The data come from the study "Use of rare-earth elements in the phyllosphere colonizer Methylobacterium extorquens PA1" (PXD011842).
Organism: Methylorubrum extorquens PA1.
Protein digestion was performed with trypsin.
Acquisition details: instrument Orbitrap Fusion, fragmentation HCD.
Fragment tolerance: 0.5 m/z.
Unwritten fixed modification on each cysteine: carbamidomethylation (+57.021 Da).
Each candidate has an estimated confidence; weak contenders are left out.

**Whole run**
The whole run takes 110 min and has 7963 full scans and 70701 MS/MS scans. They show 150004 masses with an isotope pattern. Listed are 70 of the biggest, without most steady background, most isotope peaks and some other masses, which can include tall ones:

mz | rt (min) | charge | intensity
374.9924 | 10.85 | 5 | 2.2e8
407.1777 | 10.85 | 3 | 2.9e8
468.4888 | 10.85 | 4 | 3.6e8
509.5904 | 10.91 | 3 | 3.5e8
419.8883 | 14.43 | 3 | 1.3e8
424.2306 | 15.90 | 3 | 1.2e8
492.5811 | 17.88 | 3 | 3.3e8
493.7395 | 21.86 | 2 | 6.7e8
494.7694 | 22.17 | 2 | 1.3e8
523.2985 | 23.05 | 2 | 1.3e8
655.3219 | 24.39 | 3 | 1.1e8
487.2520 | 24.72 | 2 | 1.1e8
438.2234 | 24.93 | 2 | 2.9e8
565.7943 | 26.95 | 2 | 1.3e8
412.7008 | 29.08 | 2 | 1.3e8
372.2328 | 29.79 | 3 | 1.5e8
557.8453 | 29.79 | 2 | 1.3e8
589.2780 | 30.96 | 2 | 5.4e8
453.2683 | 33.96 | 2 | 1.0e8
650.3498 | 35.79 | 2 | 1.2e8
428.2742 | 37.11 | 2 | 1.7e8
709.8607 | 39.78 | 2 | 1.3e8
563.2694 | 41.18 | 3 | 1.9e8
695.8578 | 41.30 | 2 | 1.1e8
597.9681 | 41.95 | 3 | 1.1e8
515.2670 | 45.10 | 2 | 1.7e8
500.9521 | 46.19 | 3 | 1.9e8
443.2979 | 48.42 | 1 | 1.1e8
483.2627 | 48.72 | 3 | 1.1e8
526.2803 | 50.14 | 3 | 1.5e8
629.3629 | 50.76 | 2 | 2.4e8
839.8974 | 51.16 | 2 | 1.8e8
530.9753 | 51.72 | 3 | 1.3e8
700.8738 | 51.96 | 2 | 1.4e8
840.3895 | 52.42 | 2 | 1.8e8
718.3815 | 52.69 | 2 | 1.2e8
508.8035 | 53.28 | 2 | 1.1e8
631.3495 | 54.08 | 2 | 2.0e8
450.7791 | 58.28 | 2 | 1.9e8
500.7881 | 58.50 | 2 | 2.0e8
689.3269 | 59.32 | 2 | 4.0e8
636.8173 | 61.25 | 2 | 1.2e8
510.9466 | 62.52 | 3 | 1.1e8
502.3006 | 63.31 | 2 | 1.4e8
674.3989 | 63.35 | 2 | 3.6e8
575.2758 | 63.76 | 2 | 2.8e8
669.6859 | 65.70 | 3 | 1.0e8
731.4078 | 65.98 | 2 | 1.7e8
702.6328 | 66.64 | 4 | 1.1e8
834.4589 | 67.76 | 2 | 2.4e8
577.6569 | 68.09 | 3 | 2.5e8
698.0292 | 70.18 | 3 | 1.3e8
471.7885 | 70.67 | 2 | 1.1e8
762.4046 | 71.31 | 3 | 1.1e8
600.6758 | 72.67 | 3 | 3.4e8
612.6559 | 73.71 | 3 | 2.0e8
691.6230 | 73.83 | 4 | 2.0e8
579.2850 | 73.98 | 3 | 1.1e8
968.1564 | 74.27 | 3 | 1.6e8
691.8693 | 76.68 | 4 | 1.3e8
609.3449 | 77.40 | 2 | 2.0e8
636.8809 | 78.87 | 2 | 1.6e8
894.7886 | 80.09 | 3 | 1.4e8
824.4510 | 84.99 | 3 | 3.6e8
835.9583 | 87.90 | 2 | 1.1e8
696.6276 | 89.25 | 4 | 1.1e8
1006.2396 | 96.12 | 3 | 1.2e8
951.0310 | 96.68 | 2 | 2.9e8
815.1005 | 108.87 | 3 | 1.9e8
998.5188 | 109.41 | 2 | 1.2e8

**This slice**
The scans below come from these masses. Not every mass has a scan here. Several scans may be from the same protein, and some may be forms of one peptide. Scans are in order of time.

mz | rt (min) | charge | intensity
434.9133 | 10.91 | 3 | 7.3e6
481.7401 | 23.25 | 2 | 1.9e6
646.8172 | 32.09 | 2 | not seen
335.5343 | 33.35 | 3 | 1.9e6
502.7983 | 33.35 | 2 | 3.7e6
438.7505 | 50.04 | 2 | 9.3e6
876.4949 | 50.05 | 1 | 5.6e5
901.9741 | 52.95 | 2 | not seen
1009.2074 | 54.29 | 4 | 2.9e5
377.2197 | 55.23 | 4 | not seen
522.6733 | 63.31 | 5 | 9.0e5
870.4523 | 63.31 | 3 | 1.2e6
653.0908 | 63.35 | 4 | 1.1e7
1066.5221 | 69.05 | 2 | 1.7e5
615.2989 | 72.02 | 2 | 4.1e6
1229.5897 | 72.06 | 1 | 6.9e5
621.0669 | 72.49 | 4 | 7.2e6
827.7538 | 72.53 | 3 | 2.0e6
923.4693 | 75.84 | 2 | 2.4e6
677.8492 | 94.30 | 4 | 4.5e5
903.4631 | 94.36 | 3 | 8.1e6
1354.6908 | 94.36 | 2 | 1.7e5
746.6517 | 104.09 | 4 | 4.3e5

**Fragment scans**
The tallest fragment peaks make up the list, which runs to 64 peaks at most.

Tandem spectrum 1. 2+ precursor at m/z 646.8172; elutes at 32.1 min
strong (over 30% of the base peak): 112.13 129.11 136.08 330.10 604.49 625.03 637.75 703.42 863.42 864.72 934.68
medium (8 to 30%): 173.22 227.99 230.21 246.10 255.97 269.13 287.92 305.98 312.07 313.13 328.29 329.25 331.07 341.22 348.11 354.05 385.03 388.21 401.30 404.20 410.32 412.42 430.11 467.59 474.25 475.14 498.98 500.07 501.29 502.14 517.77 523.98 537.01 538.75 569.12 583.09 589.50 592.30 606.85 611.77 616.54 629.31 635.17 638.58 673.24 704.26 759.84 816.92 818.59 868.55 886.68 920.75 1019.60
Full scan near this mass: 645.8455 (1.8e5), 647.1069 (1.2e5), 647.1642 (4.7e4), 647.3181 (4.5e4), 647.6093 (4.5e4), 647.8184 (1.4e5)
Sequence: TGSLACVEAGTAR
Conf.: almost certain, 98%
Fragment ions: 404.20: y4; 475.14: y5; 604.49: y6; 703.42: y7; 863.42: y8; 934.68: y9; 430.11: b5; 818.59: b8; 329.25: y3-H2O; 341.22: b4-H2O; 227.99: b3-H2O or y2-H2O; 246.10: b3 or y2; 637.75: parent-H2O²⁺; 704.26: y7 isotope

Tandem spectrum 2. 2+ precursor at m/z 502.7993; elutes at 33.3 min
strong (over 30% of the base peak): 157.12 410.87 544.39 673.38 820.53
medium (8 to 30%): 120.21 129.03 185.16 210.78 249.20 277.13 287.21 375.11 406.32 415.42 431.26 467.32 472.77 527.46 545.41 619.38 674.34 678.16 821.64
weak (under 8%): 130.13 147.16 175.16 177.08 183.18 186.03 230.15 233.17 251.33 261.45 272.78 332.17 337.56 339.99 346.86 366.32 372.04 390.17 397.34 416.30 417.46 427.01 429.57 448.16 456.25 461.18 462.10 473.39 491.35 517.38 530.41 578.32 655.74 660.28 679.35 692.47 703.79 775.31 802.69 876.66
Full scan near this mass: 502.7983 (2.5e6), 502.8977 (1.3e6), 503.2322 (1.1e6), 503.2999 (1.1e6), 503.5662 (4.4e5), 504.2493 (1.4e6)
Sequence: ALFEIQRK
Conf.: almost certain, 99%
Fragment ions: 147.16: y1; 431.26: y3; 544.39: y4; 272.78: y4²⁺; 673.38: y5; 820.53: y6; 410.87: y6²⁺; 467.32: y7²⁺; 185.16: b2; 332.17: b3; 461.18: b4; 129.03: y1-H2O; 157.12: a2; 120.21: imm F; 545.41: y4 isotope; 674.34: y5 isotope; 821.64: y6 isotope

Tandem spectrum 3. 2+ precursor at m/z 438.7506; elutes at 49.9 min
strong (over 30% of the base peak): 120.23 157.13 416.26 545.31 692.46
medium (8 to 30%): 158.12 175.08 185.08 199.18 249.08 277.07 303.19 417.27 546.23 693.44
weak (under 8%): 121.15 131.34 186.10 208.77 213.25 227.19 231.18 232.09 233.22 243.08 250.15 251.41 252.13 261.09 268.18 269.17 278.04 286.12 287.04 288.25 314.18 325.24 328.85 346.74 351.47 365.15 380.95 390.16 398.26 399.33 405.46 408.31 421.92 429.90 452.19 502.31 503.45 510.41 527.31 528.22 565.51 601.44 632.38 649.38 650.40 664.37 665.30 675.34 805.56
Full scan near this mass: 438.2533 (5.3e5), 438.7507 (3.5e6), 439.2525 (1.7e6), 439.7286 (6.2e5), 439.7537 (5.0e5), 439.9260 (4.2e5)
Compared with scan 2, this peptide measures about 128.10 Da lighter. Shared peaks include that scan's b2. Moved by the same mass, divided by the ion's charge: that scan's y3 to 303.19 (y2 here), y4 to 416.26 (y3 here), y5 to 545.31 (y4 here), y6 to 692.46 (y5 here), y6²⁺ to 346.74 (y5²⁺ here).
Sequence: ALFEIQR
Conf.: almost certain, 99%
Fragment ions: 175.08: y1; 303.19: y2; 416.26: y3; 545.31: y4; 692.46: y5; 346.74: y5²⁺; 185.08: b2; 286.12: y2-NH3; 398.26: y3-H2O; 399.33: y3-NH3; 527.31: y4-H2O; 675.34: y5-NH3; 157.13: a2 or y1-H2O; 120.23: imm F; 417.27: y3 isotope; 546.23: y4 isotope; 693.44: y5 isotope

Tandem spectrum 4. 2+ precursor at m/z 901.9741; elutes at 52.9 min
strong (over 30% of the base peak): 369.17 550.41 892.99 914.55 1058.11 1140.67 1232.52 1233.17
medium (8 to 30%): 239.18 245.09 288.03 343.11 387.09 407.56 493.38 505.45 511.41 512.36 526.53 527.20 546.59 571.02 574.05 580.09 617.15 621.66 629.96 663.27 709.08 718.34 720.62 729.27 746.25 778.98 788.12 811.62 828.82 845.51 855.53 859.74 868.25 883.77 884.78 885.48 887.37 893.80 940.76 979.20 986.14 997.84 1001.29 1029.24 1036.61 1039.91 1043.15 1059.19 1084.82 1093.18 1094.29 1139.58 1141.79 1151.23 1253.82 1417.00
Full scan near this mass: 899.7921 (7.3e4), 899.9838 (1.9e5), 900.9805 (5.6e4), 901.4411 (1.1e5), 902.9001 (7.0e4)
Sequence: EVSAYITHGVLSGGAVSR
Conf.: highly likely, 90%
Fragment ions: 845.51: y9; 1140.67: y12; 571.02: y12²⁺; 1253.82: y13; 1417.00: y14; 709.08: y14²⁺; 788.12: y16²⁺; 387.09: b4; 550.41: b5; 663.27: b6; 245.09: y2-NH3; 343.11: y3-H2O; 885.48: y10-NH3; 369.17: b4-H2O; 288.03: a3; 746.25: y8 or b7-H2O; 892.99: parent-H2O²⁺; 1141.79: y12 isotope

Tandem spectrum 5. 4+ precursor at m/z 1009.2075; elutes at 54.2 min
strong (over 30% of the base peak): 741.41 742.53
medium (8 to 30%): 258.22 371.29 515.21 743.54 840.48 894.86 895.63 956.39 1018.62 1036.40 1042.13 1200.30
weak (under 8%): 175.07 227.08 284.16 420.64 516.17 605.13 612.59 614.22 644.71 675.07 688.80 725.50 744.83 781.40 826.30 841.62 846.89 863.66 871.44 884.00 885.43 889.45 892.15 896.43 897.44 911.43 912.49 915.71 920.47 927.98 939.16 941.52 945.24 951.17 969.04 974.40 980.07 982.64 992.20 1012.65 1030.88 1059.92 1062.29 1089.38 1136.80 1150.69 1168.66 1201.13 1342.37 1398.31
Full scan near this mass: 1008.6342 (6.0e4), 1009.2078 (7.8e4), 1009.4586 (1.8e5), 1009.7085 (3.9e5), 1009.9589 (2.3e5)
Sequence: SHDPSQEDPSQEGPSQGLQHEQPDALAADAAVPEPGADR
Conf.: highly likely, 90%
Fragment ions: 175.07: y1; 515.21: y5; 258.22: y5²⁺; 741.41: y7; 371.29: y7²⁺; 840.48: y8; 911.43: y9; 982.64: y10; 1168.66: y12; 781.40: b7; 894.86: b25³⁺; 1398.31: b26²⁺; 956.39: b27³⁺; 1042.13: b30³⁺; 516.17: y5 isotope; 742.53: y7 isotope; 841.62: y8 isotope; 912.49: y9 isotope

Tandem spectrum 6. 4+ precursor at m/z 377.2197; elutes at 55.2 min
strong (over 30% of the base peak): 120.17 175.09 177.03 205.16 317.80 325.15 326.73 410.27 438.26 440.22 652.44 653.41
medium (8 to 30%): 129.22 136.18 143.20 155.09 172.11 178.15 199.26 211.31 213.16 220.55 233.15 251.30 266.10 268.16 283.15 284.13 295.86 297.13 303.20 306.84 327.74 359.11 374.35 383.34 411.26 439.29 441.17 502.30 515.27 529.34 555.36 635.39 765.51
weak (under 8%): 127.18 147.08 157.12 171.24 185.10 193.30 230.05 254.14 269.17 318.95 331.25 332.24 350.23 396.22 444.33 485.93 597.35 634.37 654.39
Sequence: LGIPGVGFLPDHKR
Conf.: almost certain, 99%
Fragment ions: 175.09: y1; 303.20: y2; 440.22: y3; 555.36: y4; 652.44: y5; 326.73: y5²⁺; 765.51: y6; 383.34: y6²⁺; 171.24: b2; 284.13: b3; 438.26: b5; 157.12: y1-H2O; 634.37: y5-H2O; 120.17: imm F; 439.29: b5 isotope; 441.17: y3 isotope; 653.41: y5 isotope

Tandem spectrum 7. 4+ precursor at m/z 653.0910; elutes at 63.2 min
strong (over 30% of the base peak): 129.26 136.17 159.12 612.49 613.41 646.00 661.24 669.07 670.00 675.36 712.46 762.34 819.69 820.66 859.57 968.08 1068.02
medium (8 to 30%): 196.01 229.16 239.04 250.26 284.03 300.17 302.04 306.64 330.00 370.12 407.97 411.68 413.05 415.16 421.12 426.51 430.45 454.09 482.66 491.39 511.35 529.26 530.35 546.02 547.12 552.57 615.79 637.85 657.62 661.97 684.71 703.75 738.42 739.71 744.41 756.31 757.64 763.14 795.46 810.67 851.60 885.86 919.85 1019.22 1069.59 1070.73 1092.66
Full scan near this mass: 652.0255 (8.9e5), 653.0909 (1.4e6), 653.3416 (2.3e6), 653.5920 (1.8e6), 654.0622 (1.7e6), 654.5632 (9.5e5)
Sequence: KAMTNEPSIDWLLENQDKIVHK
Conf.: almost certain, 99%
Fragment ions: 284.03: y2; 491.39: y8²⁺; 612.49: y10²⁺; 669.07: y11²⁺; 762.34: y12²⁺; 819.69: y13²⁺; 919.85: y15²⁺; 968.08: y16²⁺; 646.00: y16³⁺; 675.36: b6; 859.57: b8; 430.45: b8²⁺; 1092.66: y9-H2O; 415.16: b4-NH3; 529.26: b5-NH3; 1069.59: b10-H2O; 744.41: a7; 159.12: imm W

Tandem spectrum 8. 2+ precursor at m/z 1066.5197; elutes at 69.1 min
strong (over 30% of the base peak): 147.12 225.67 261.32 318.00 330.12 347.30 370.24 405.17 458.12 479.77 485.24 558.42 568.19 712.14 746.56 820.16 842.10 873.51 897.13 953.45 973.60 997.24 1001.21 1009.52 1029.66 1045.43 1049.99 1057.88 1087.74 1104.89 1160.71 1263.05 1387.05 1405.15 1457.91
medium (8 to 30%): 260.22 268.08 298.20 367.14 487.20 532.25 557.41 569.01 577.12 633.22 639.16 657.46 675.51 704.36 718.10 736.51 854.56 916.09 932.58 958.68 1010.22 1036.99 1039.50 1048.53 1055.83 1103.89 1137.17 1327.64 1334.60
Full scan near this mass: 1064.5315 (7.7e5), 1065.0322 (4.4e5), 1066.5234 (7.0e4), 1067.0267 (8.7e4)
Sequence: KAMTNEPSIDWLLENQDK
Conf.: highly likely, 90%
Fragment ions: 147.12: y1; 633.22: y5; 746.56: y6; 1160.71: y9; 1457.91: y12; 675.51: b6; 1087.74: b10; 657.46: b6-H2O; 487.20: b9²⁺ or y4-NH3; 1057.88: parent-H2O²⁺

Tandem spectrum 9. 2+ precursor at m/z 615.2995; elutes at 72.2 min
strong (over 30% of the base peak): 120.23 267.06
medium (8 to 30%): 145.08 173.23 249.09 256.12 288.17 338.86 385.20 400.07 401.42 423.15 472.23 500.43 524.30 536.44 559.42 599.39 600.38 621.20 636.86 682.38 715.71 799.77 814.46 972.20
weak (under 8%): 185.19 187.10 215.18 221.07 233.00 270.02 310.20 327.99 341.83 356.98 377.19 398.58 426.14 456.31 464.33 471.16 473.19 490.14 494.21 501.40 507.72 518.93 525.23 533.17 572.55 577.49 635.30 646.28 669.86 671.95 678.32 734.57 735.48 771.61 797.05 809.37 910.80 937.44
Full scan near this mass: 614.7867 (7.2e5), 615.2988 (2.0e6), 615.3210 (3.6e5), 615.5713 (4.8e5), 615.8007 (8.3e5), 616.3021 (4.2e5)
Sequence: TATESSVSSLFT
Conf.: highly likely, 90%
Fragment ions: 267.06: y2; 173.23: b2; 577.49: b6; 249.09: y2-H2O; 536.44: y5-H2O; 256.12: b3-H2O; 385.20: b4-H2O; 472.23: b5-H2O; 559.42: b6-H2O; 145.08: a2; 735.48: a8

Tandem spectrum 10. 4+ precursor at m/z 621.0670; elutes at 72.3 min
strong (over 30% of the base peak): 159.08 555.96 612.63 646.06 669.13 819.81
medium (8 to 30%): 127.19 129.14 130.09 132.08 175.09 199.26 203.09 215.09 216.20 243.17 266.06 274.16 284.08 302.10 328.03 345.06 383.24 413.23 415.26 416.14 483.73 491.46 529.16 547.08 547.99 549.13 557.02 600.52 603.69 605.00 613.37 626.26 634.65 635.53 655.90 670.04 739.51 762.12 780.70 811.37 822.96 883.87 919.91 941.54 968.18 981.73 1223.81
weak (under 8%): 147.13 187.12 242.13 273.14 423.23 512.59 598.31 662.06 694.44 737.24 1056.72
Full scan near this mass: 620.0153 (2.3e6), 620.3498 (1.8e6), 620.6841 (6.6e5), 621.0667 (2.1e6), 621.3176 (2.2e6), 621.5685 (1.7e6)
Relative to scan 7, the neutral mass is about 128.10 Da lighter. Shared peaks include scan 7's y8²⁺, y10²⁺, y11²⁺, y12²⁺, y13²⁺, y15²⁺, y16²⁺ and y16³⁺. Moved by the same mass: that scan's b6 to 547.08 (b5 here).
Sequence: AMTNEPSIDWLLENQDKIVHK
Conf.: almost certain, 99%
Fragment ions: 147.13: y1; 284.08: y2; 383.24: y3; 739.51: y6; 491.46: y8²⁺; 555.96: y9²⁺; 612.63: y10²⁺; 669.13: y11²⁺; 762.12: y12²⁺; 819.81: y13²⁺; 919.91: y15²⁺; 613.37: y15³⁺; 968.18: y16²⁺; 646.06: y16³⁺; 203.09: b2; 547.08: b5; 130.09: y1-NH3; 266.06: y2-H2O; 529.16: b5-H2O; 626.26: b6-H2O; 175.09: a2; 159.08: imm W

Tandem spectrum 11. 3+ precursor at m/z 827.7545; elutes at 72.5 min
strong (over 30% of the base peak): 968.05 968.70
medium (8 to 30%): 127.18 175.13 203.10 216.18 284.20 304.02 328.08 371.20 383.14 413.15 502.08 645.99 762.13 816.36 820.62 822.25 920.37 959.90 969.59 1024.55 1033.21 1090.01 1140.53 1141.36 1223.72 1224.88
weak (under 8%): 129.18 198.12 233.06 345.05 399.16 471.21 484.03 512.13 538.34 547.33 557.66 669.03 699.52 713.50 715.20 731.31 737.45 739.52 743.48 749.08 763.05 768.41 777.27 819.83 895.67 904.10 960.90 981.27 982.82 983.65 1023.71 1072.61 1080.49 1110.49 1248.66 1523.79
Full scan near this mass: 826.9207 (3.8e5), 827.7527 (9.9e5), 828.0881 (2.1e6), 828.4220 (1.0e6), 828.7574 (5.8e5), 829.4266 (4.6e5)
Same neutral mass as scan 10, in a different charge state and at about the same time. Shared peaks include scan 10's b5, y2, y3, y6, y11²⁺, y12²⁺, y16²⁺ and y16³⁺.
Sequence: AMTNEPSIDWLLENQDKIVHK
Conf.: almost certain, 99%
Fragment ions: 284.20: y2; 383.14: y3; 739.52: y6; 1110.49: y9; 1223.72: y10; 669.03: y11²⁺; 762.13: y12²⁺; 968.05: y16²⁺; 645.99: y16³⁺; 1090.01: y18²⁺; 1140.53: y19²⁺; 203.10: b2; 304.02: b3; 547.33: b5; 731.31: b7; 129.18: y1-H2O; 1080.49: y18-H2O²⁺; 920.37: b16-H2O²⁺; 175.13: a2; 816.36: a8

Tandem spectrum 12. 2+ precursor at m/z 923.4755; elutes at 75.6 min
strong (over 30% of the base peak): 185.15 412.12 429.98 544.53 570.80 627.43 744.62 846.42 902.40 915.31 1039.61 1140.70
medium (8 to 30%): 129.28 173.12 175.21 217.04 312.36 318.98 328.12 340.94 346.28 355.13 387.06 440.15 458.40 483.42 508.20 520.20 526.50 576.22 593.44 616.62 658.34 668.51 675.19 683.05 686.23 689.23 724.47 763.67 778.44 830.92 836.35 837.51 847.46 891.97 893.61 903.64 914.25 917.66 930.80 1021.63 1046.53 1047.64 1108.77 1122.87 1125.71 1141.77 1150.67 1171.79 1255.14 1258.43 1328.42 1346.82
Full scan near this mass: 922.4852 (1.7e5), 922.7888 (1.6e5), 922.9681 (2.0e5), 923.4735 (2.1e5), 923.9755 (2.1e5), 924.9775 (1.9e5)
Sequence: [+43.0058]-EVSAYITHGVLSGGAVSR
Conf.: about even, 40%
Fragment ions: 175.21: y1; 902.40: y10; 1039.61: y11; 1140.70: y12; 570.80: y12²⁺; 627.43: y13²⁺; 744.62: y15²⁺; 837.51: y17²⁺; 173.12: b1; 429.98: b4; 593.44: b5; 1021.63: y11-H2O; 412.12: b4-H2O; 1141.77: y12 isotope

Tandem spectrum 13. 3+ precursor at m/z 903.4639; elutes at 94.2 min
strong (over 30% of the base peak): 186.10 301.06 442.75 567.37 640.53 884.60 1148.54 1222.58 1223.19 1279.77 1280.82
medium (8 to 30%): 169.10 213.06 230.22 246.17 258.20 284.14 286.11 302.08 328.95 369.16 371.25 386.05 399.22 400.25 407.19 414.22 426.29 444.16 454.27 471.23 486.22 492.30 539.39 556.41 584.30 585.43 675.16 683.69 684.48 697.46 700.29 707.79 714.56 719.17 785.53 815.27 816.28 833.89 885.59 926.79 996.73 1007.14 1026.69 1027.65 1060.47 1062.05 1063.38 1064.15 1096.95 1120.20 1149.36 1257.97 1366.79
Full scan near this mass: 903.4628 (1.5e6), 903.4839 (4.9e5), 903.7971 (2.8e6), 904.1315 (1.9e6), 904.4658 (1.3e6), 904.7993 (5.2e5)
Sequence: ANDLGIICSVWLSPGVIQAESVDHK
Conf.: almost certain, 99%
Fragment ions: 284.14: y2; 399.22: y3; 585.43: y5; 714.56: y6; 785.53: y7; 1026.69: y9; 1279.77: y12; 640.53: y12²⁺; 1366.79: y13; 926.79: y17²⁺; 1063.38: y19²⁺; 1148.54: y21²⁺; 186.10: b2; 301.06: b3; 414.22: b4; 471.23: b5; 584.30: b6; 697.46: b7; 169.10: b2-NH3; 454.27: b5-NH3; 556.41: a6 or y15³⁺; 567.37: b6-NH3 or y5-H2O

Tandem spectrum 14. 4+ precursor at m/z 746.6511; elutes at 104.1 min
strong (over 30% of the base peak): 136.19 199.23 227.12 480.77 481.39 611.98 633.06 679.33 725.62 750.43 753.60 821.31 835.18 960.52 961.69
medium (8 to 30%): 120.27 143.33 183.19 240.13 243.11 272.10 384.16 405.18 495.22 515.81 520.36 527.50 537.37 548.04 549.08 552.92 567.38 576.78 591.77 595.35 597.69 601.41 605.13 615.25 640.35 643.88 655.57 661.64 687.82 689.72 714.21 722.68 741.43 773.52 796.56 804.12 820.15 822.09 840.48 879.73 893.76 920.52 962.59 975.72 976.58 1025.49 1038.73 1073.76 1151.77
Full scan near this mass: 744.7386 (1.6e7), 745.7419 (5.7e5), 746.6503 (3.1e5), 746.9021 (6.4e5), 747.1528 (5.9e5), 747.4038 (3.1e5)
Sequence: IIAGNASRPLAEAIAGYLELPLANCMVR
Conf.: highly likely, 90%
Fragment ions: 405.18: y3; 679.33: y5; 750.43: y6; 960.52: y8; 480.77: y8²⁺; 1073.76: y9; 537.37: y9²⁺; 804.12: y14²⁺; 227.12: b2; 597.69: b12²⁺; 633.06: b13²⁺; 689.72: b14²⁺; 753.60: b16²⁺; 835.18: b17²⁺; 199.23: a2; 136.19: imm Y; 961.69: y8 isotope

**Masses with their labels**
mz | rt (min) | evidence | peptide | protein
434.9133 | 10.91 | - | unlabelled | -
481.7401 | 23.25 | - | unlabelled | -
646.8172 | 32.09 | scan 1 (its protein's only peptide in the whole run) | TGSLACVEAGTAR | Putative cyclic nucleotide-binding domain (A0A2N9AYD5) (rests on one peptide)
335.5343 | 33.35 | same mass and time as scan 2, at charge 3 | ALFEIQRK | Formaldehyde-activating enzyme (A0AAX3W9U8)
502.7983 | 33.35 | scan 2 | ALFEIQRK | Formaldehyde-activating enzyme (A0AAX3W9U8)
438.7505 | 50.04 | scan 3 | ALFEIQR | Formaldehyde-activating enzyme (A0AAX3W9U8)
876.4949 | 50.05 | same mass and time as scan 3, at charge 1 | ALFEIQR | Formaldehyde-activating enzyme (A0AAX3W9U8)
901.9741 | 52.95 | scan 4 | EVSAYITHGVLSGGAVSR | prs
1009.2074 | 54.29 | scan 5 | SHDPSQEDPSQEGPSQGLQHEQPDALAADAAVPEPGADR | Penicillin-binding protein (A0A1S1P0Q0)
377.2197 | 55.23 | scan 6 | LGIPGVGFLPDHKR | Penicillin-binding protein (A0A1S1P0Q0)
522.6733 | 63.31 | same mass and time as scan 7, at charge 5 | KAMTNEPSIDWLLENQDKIVHK | Formaldehyde-activating enzyme (A0AAX3W9U8)
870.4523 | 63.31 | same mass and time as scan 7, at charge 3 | KAMTNEPSIDWLLENQDKIVHK | Formaldehyde-activating enzyme (A0AAX3W9U8)
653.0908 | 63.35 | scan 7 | KAMTNEPSIDWLLENQDKIVHK | Formaldehyde-activating enzyme (A0AAX3W9U8)
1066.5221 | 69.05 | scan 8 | KAMTNEPSIDWLLENQDK | Formaldehyde-activating enzyme (A0AAX3W9U8)
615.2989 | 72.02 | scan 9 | TATESSVSSLFT | prs
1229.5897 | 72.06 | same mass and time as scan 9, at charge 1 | TATESSVSSLFT | prs
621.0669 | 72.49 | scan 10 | AMTNEPSIDWLLENQDKIVHK | Formaldehyde-activating enzyme (A0AAX3W9U8)
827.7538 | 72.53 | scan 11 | AMTNEPSIDWLLENQDKIVHK | Formaldehyde-activating enzyme (A0AAX3W9U8)
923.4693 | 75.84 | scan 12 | [+43.0058]-EVSAYITHGVLSGGAVSR (only a guess) | prs, if the peptide is right
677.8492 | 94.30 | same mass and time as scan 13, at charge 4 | ANDLGIICSVWLSPGVIQAESVDHK | Formaldehyde-activating enzyme (A0AAX3W9U8)
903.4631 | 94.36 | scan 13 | ANDLGIICSVWLSPGVIQAESVDHK | Formaldehyde-activating enzyme (A0AAX3W9U8)
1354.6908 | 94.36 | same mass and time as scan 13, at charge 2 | ANDLGIICSVWLSPGVIQAESVDHK | Formaldehyde-activating enzyme (A0AAX3W9U8)
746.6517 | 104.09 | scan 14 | IIAGNASRPLAEAIAGYLELPLANCMVR | prs

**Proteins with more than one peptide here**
- Scans 2, 3, 7, 8, 10, 11 and 13: 6 peptides of Formaldehyde-activating enzyme (KEC54_17400, A0AAX3W9U8, Methylorubrum extorquens). These scans cover residues 111-143 and 151-172 of its 182 residues.
- Scans 4, 9 and 14: 3 peptides of Ribose-phosphate pyrophosphokinase (prs, A0A1S1P580, Methylorubrum extorquens). These scans cover residues 7-34, 243-260 and 303-314 of its 314 residues. Scan 12 may belong here too.
- Scans 5 and 6: 2 peptides of Penicillin-binding protein (BK022_24560, A0A1S1P0Q0, Methylorubrum extorquens). These scans cover residues 2-40 and 193-206 of its 625 residues.